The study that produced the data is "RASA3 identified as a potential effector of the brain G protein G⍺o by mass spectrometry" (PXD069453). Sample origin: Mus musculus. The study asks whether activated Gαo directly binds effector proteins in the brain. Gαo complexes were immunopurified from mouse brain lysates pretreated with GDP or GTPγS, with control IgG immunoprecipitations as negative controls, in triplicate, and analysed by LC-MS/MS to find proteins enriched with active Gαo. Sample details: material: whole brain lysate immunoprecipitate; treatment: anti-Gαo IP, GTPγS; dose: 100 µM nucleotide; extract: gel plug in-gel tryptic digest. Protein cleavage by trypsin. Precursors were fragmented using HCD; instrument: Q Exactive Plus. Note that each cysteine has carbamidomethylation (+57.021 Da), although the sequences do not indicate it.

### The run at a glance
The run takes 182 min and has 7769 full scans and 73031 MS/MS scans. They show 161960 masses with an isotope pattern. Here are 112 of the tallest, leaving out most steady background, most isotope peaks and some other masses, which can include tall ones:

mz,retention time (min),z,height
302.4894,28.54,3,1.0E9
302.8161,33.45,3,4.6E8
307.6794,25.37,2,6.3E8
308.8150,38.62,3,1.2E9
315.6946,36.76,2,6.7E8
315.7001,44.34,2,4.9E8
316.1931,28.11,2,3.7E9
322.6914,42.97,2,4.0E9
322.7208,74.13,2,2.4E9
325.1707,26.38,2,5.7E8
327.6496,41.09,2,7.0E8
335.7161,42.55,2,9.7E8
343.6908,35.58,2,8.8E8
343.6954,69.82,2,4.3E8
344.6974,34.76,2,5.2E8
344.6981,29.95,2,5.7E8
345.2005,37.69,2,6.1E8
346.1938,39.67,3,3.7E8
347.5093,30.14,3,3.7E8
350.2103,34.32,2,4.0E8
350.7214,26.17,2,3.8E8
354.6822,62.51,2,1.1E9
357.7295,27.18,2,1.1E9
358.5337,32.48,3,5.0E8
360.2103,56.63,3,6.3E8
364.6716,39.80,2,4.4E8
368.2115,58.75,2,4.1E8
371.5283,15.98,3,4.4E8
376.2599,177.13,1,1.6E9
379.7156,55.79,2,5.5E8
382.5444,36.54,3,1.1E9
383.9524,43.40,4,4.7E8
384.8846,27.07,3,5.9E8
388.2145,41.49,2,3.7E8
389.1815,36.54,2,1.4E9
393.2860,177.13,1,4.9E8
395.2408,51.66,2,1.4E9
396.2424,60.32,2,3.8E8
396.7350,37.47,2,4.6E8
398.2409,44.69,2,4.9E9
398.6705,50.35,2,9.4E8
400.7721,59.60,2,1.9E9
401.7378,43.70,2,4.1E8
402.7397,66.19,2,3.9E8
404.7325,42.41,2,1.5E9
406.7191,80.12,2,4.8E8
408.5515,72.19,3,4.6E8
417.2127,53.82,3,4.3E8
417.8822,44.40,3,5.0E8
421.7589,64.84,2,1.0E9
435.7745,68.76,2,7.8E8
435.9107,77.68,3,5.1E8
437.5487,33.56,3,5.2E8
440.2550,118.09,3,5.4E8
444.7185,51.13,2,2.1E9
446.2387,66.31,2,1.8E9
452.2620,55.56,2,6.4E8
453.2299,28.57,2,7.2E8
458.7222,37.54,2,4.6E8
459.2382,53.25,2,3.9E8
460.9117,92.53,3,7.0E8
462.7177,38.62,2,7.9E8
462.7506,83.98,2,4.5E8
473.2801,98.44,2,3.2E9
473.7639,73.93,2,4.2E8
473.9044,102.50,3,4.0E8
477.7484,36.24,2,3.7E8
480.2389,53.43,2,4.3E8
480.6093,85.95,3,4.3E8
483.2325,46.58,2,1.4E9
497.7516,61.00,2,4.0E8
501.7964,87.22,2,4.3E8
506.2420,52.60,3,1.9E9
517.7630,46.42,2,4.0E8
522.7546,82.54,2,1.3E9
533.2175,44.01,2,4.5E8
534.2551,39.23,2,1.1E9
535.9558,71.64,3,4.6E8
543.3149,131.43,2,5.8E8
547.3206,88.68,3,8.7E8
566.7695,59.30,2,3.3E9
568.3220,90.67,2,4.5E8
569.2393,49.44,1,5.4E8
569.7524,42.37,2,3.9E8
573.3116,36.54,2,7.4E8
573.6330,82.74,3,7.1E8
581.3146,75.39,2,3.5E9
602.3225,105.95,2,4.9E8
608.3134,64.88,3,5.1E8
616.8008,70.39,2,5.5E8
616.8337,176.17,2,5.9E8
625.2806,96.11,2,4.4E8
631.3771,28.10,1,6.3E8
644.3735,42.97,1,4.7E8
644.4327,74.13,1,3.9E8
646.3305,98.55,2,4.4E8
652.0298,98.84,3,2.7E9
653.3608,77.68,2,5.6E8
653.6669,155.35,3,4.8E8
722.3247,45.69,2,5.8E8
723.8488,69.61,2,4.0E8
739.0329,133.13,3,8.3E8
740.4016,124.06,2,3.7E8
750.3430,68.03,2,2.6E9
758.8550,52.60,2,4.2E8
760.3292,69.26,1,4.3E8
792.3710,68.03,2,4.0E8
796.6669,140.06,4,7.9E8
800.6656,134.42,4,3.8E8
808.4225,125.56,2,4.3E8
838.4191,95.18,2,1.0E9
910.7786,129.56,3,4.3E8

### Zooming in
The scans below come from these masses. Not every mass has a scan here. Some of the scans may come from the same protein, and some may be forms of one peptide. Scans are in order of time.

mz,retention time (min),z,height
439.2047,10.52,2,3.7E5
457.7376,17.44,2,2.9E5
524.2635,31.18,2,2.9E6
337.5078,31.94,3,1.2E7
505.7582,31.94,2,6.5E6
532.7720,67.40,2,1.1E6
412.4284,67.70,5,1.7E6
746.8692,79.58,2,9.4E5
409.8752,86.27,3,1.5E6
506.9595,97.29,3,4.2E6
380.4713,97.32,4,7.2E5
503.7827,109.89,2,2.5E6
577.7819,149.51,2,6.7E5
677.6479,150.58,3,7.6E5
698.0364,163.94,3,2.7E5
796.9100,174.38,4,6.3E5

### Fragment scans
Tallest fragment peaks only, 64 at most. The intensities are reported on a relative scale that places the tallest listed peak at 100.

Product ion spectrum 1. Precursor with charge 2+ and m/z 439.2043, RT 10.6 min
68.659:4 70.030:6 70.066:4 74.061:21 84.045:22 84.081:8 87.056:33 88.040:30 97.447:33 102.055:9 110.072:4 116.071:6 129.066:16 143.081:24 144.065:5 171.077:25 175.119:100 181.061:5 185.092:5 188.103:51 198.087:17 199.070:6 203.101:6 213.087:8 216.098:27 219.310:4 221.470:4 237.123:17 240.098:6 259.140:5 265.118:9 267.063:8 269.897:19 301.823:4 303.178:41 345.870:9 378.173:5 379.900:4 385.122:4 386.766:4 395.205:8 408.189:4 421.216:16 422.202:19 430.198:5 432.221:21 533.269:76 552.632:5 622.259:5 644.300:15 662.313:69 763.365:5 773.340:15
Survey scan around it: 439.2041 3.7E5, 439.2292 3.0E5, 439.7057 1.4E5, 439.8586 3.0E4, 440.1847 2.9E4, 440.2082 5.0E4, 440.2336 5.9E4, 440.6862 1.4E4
Peptide candidates:
1) NTETEQR 99%
Protein: Unconventional myosin-VI (Myo6, Q64331)
Fragment ions: imm T 74.061; imm E-H2O 84.045; a1 87.056; imm E 102.055; y1 175.119; a2 188.103; b2-H2O 198.087; b2-NH3 199.070; b2 216.098; y2 303.178; p-H2O 2+ 430.198; y3 432.221; y4 533.269; y5-H2O 644.300; y5 662.313; y6 763.365

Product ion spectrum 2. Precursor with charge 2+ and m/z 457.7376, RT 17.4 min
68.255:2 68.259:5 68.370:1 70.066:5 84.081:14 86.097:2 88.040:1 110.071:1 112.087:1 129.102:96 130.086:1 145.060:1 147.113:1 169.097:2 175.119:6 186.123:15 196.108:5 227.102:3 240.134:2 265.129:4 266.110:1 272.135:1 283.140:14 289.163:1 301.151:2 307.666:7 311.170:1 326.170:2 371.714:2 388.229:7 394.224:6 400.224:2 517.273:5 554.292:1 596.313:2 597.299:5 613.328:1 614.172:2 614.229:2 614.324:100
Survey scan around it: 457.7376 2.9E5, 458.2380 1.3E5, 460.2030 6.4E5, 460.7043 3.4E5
Peptide candidates:
1) DGKPEVNR 99%
Protein: Unconventional myosin-VI (Myo6, Q64331)
Fragment ions: imm P 70.066; imm K-NH3 84.081; a1 88.040; imm R-NH3 112.087; a2 145.060; y1 175.119; internal GK 186.123; internal PE 227.102; y2-NH3 272.135; b3-H2O 283.140; y2 289.163; b3 301.151; y5 2+ 307.666; internal PEV 326.170; y6 2+ 371.714; y3 388.229; y7 2+ 400.224; y4 517.273; y5-H2O 596.313; y5-NH3 597.299; y5 614.324

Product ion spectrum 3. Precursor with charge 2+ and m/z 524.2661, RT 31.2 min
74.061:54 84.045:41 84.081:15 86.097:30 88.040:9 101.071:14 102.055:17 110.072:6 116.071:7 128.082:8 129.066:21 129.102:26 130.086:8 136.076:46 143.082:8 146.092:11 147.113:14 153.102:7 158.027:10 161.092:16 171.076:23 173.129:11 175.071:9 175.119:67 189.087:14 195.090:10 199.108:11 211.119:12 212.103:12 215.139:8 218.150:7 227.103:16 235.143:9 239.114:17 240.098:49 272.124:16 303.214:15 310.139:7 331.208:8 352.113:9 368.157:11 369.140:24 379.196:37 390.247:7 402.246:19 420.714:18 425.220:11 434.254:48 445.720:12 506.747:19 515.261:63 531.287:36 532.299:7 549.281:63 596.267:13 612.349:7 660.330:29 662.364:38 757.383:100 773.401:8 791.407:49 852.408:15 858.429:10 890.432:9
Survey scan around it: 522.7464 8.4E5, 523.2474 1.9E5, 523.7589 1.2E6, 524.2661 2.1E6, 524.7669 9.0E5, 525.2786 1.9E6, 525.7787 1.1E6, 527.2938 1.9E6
Peptide candidates:
1) QQEIDMKR 99%
Protein: Unconventional myosin-VI (Myo6, Q64331)
Fragment ions: imm E-H2O 84.045; imm K-NH3 84.081; imm L/I 86.097; imm D 88.040; a1 101.071; imm E 102.055; y1 175.119; b2-H2O 239.114; b2-NH3 240.098; y2 303.214; b3-H2O 368.157; b3-NH3 369.140; y3 434.254; p-H2O 2+ 515.261; y4 549.281; b5-H2O 596.267; y5 662.364; y6-H2O 773.401; y6 791.407

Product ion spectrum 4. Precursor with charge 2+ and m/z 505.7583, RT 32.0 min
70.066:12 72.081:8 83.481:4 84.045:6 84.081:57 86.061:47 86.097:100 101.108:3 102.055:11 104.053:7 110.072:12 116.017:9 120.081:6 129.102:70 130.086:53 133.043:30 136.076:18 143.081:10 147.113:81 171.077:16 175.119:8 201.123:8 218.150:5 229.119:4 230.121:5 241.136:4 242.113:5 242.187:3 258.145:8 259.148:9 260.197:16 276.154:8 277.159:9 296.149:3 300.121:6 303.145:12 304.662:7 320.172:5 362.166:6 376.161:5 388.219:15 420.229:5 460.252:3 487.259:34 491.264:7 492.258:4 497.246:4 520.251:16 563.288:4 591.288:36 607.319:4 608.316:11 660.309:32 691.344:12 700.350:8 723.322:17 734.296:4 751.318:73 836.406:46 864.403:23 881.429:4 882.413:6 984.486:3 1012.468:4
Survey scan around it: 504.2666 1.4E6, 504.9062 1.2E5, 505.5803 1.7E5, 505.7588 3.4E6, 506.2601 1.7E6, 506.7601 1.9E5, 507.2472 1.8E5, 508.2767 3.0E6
Peptide candidates:
1) YRAEACIK 99%
Protein: Unconventional myosin-VI (Myo6, Q64331)
Fragment ions: imm E-H2O 84.045; imm K-NH3 84.081; imm L/I 86.097; imm K 101.108; imm E 102.055; y1-H2O 129.102; y1-NH3 130.086; imm C(cam) 133.043; imm Y 136.076; y1 147.113; y2-H2O 242.187; y2 260.197; b5 2+ 296.149; b2-NH3 303.145; b2 320.172; b6 2+ 376.161; y3 420.229; y4 491.264; a4 492.258; p-NH3 2+ 497.246; b4 520.251; b5 591.288; y6 691.344; a6 723.322; b6-NH3 734.296; b6 751.318; a7 836.406; b7 864.403

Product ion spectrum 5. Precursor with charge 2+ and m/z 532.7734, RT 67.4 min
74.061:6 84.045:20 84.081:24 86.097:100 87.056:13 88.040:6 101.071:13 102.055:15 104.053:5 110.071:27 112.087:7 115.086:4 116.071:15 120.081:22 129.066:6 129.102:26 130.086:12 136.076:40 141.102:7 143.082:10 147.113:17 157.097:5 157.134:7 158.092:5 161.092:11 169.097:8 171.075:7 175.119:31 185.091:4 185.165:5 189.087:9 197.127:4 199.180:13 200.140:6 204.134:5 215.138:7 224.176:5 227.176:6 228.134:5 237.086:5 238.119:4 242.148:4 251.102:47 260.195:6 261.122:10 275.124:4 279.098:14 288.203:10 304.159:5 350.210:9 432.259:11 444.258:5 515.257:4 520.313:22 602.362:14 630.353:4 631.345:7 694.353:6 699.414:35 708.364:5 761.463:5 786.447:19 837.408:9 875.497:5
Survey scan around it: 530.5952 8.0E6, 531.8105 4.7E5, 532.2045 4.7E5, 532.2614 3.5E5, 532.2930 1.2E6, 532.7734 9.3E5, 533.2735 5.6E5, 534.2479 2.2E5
Peptide candidates:
1) DYSPAVSGLR 99%
Protein: Microtubule-associated serine/threonine-protein kinase 1 (Mast1, Q9R1L5)
Fragment ions: imm L/I 86.097; a1 88.040; imm R-NH3 112.087; imm Y 136.076; internal PA-CO 141.102; internal SP-CO 157.097; y1-NH3 158.092; internal PA 169.097; y1 175.119; internal SP 185.091; a2 251.102; b2 279.098; y2 288.203; y7 2+ 350.210; y4 432.259; y6 602.362; y7 699.414; y8 786.447

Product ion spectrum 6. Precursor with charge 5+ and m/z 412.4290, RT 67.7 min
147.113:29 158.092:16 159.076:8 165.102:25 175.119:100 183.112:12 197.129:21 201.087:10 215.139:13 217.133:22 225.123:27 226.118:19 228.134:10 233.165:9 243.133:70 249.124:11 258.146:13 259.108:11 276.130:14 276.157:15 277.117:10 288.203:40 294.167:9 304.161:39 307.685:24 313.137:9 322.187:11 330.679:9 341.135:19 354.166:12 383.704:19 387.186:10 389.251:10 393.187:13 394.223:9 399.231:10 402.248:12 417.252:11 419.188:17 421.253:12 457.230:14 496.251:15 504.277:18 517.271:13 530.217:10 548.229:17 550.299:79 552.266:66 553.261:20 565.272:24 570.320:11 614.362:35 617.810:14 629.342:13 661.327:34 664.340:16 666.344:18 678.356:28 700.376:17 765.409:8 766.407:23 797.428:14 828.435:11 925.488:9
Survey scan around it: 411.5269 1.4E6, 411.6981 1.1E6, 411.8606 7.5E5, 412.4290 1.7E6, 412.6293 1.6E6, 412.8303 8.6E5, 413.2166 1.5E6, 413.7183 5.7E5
Peptide candidates: no peptide assigned

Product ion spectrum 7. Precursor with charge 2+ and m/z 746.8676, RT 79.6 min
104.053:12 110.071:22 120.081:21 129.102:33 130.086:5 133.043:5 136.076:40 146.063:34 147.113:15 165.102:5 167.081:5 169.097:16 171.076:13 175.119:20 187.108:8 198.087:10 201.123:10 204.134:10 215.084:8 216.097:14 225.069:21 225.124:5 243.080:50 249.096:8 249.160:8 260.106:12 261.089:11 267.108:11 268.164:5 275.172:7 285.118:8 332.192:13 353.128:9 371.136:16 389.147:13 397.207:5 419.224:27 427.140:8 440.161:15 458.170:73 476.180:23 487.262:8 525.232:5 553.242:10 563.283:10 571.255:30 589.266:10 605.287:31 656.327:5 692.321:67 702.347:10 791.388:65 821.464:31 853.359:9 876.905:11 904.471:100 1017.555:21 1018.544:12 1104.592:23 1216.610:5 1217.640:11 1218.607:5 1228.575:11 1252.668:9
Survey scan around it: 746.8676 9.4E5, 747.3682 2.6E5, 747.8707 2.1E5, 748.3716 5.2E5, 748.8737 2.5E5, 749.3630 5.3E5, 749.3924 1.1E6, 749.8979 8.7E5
Peptide candidates:
1) (ac)-MSQSIIVSGESGAGK 90%
Protein: Unconventional myosin-VI (Myo6, Q64331)
Fragment ions: imm M 104.053; y1-H2O 129.102; y1-NH3 130.086; a1 146.063; y1 147.113; y2-NH3 187.108; internal SQ-H2O 198.087; internal SI 201.123; y2 204.134; internal SQ 216.097; b2-H2O 243.080; b2 261.089; y3 275.172; y4 332.192; b3-H2O 371.136; b3 389.147; y5 419.224; b4-H2O 458.170; b4 476.180; b5-H2O 571.255; b5 589.266; y7 605.287; y8 692.321; b6 702.347; y9 791.388; y10 904.471; y11 1017.555; y12 1104.592

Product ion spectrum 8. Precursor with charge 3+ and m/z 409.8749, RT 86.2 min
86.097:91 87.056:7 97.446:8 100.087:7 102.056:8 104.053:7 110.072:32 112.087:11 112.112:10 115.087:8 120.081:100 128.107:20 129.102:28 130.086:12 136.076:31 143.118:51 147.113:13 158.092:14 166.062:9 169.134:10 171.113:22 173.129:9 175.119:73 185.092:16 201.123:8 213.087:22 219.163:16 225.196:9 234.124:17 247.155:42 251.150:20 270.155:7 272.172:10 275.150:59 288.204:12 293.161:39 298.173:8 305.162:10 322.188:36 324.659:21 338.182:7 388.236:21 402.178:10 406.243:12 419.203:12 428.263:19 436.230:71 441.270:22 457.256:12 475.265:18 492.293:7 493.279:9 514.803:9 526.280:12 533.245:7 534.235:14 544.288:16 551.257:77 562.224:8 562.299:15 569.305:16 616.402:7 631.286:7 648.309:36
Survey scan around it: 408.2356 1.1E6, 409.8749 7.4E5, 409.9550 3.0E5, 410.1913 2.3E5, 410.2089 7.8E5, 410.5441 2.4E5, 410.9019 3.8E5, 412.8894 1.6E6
Peptide candidates:
1) (ac)-LHLSSPDNFR 80%
Protein: Unconventional myosin-VI (Myo6, Q64331), if the peptide is right
Fragment ions: imm L/I 86.097; imm N 87.056; imm H 110.072; imm R-NH3 112.087; imm F 120.081; a1 128.107; y1-NH3 158.092; internal LS-CO 173.129; y1 175.119; internal SP 185.092; internal LS 201.123; internal PD 213.087; internal HL 251.150; b2-H2O 275.150; b2 293.161; y2-NH3 305.162; y2 322.188; y5 2+ 324.659; internal HLS 338.182; b3-H2O 388.236; b3 406.243; y3-NH3 419.203; y3 436.230; b4-H2O 475.265; b4 493.279; y4-H2O 533.245; y4-NH3 534.235; y4 551.257; b5-H2O 562.299; y5-NH3 631.286; y5 648.309

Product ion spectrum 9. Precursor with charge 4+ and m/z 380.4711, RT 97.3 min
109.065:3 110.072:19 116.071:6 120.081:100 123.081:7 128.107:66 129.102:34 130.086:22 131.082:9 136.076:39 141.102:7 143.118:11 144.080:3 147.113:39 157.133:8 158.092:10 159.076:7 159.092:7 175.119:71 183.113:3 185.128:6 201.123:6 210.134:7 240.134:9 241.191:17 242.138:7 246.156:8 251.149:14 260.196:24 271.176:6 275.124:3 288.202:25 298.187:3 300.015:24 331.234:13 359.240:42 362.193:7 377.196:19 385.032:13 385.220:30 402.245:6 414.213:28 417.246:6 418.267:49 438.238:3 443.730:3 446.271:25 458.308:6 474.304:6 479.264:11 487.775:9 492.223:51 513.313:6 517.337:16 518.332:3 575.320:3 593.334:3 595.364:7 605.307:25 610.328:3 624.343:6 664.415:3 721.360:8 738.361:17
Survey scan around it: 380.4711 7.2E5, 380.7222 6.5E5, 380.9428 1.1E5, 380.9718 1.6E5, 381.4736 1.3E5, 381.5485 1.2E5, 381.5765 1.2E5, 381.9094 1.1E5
Peptide candidates:
1) RLDKFNEVVSALK 99%
Protein: Unconventional myosin-VI (Myo6, Q64331)
Fragment ions: imm F 120.081; y1-H2O 129.102; y1-NH3 130.086; y1 147.113; y4-NH3 2+ 201.123; y2 260.196; y3 331.234; b3 385.220; y4 418.267; b4 513.313; y5 517.337

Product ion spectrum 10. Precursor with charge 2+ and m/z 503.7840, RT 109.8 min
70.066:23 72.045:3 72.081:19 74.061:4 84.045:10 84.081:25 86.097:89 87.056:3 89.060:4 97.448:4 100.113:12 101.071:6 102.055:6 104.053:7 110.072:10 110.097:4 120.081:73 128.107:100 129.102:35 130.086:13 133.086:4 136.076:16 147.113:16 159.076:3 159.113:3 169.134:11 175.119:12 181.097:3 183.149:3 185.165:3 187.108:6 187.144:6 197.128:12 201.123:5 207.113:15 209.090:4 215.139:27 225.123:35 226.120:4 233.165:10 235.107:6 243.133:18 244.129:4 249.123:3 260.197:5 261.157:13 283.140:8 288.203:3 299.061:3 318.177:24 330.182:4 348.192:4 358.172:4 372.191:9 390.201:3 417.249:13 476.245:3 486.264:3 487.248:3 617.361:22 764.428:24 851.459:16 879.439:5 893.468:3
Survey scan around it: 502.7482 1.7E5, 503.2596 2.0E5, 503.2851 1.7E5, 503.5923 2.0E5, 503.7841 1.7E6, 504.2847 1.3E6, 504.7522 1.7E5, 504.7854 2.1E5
Peptide candidates:
1) (ac)-LSFISVGNK 85%
Protein: Unconventional myosin-VI (Myo6, Q64331)
Fragment ions: imm V 72.081; imm K-NH3 84.081; imm L/I 86.097; imm N 87.056; imm F 120.081; a1 128.107; y1-H2O 129.102; y1-NH3 130.086; y1 147.113; internal SV-CO 159.113; internal SV 187.108; internal IS 201.123; internal SF-CO 207.113; a2 215.139; b2-H2O 225.123; internal SF 235.107; b2 243.133; y2-NH3 244.129; y2 261.157; y3 318.177; internal SFI-H2O 330.182; internal SFI 348.192; internal SVGN 358.172; b3-H2O 372.191; b3 390.201; y4 417.249; y5-H2O 486.264; y5-NH3 487.248; y6 617.361; y7 764.428; y8 851.459

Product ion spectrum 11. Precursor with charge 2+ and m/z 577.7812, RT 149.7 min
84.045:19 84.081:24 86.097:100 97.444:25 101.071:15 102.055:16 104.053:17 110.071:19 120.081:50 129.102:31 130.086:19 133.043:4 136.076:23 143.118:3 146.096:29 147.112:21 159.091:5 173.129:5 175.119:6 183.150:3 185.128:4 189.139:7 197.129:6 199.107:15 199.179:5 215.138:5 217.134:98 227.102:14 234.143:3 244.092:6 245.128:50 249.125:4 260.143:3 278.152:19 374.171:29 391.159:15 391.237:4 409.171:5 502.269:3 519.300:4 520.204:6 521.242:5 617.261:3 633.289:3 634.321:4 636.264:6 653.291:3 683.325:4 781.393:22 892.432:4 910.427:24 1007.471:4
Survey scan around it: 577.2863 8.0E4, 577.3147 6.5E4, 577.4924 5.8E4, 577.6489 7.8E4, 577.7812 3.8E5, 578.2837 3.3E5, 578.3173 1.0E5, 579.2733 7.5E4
Peptide candidates:
1) (+26)-FAEFDQIMK 80%
Protein: Unconventional myosin-VI (Myo6, Q64331), if the peptide is right
Fragment ions: imm E-H2O 84.045; imm K-NH3 84.081; imm L/I 86.097; imm Q 101.071; imm E 102.055; imm M 104.053; imm F 120.081; y1-H2O 129.102; y1-NH3 130.086; a1 146.096; y1 147.112; a2 217.134; internal DQ 244.092; b2 245.128; y2-H2O 260.143; y2 278.152; b3 374.171; internal FDQ 391.159; y3 391.237; y4-NH3 502.269; y4 519.300; internal EFDQ 520.204; b4 521.242; y5 634.321; b5 636.264; y6 781.393; y7-H2O 892.432; y7 910.427

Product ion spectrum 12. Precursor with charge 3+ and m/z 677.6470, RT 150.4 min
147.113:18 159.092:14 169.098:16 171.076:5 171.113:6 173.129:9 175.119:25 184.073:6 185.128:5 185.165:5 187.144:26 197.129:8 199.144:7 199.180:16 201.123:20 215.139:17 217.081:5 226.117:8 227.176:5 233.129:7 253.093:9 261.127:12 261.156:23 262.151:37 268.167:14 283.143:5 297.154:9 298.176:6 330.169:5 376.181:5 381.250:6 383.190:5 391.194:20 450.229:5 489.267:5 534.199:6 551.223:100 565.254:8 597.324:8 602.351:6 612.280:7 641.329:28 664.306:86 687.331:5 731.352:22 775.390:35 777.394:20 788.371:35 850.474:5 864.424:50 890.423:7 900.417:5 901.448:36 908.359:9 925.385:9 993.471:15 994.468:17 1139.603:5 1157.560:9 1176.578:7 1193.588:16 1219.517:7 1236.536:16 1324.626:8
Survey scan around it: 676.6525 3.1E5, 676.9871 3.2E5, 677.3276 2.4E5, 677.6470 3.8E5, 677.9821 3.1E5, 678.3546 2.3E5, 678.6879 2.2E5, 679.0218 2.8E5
Peptide candidates:
1) (ac)-NNDALHMSLESLICESR 90%
Protein: Unconventional myosin-VI (Myo6, Q64331)
Fragment ions: internal SL-CO 173.129; y1 175.119; internal AL 185.128; internal LI-CO 199.180; internal SL 201.123; internal ES 217.081; internal LI 227.176; b2-H2O 253.093; y2 262.151; internal SLE 330.169; y3 391.194; y4-NH3 534.199; y4 551.223; y5 664.306; y12 2+ 731.352; y6 777.394; y7 864.424; b8-NH3 908.359; b8 925.385; y8 993.471; y8 isotope 994.468; y10 1193.588; b11-H2O 1236.536; y11 1324.626

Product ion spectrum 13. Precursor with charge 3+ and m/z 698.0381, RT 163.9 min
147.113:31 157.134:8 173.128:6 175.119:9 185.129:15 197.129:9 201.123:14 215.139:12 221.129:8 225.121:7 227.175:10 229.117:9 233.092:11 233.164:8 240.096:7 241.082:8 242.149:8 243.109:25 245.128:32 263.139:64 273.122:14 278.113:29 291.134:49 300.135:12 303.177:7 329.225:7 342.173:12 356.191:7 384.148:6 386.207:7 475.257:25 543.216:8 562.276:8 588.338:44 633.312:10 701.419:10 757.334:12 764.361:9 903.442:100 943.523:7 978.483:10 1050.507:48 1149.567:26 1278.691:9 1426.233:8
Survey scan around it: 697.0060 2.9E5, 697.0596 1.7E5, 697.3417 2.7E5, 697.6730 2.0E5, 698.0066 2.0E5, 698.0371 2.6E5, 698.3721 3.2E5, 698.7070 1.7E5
Peptide candidates:
1) (ac)-TFLALINQVFPAEEDSKK 40%
Protein: Unconventional myosin-VI (Myo6, Q64331), if the peptide is right
Fragment ions: y1 147.113; internal LA-CO 157.134; internal LA 185.129; internal LI 227.175; internal NQ 243.109; internal FP 245.128; a2 263.139; b2-H2O 273.122; b2 291.134; internal NQV 342.173; internal INQ 356.191; b3-H2O 386.207; b4 475.257; b5 588.338; b6 701.419; y8 903.442; b8 943.523; y9 1050.507; y10 1149.567

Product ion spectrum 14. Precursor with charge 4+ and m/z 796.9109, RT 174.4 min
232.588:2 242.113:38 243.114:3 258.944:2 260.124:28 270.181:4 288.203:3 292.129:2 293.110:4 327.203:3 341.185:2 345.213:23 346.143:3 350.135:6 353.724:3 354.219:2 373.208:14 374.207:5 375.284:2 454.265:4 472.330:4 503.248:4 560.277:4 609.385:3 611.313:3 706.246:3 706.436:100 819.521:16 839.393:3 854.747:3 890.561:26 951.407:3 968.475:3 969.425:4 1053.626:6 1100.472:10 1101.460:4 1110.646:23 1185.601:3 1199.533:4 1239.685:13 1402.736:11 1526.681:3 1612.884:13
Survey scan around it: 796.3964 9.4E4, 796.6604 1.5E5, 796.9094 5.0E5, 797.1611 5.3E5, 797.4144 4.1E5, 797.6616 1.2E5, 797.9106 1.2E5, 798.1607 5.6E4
Peptide candidates: none found

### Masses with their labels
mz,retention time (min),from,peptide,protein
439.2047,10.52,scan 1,NTETEQR,Myo6
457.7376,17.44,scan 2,DGKPEVNR,Myo6
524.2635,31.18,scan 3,QQEIDMKR,Myo6
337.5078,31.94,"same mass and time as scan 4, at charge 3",YRAEACIK,Myo6
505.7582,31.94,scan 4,YRAEACIK,Myo6
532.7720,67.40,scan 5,DYSPAVSGLR,Mast1
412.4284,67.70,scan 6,unknown,-
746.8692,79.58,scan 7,(ac)-MSQSIIVSGESGAGK,Myo6
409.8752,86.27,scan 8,(ac)-LHLSSPDNFR (uncertain),"Myo6, if the peptide is right"
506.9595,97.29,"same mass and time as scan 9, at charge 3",RLDKFNEVVSALK,Myo6
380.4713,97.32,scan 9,RLDKFNEVVSALK,Myo6
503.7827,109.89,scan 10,(ac)-LSFISVGNK,Myo6
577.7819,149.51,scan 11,(+26)-FAEFDQIMK (uncertain),"Myo6, if the peptide is right"
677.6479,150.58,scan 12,(ac)-NNDALHMSLESLICESR,Myo6
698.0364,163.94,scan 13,(ac)-TFLALINQVFPAEEDSKK (only a guess),"Myo6, if the peptide is right"
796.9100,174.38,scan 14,unknown,-

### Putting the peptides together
- Scans 1, 2, 3, 4, 7, 9, 10 and 12: 8 peptides of Unconventional myosin-VI (Myo6, Q64331). These scans cover residues 143-157, 597-613, 638-646, 812-819, 849-869, 1100-1106 and 1136-1143 of its 1262 residues. Scans 8, 11 and 13 may belong here too.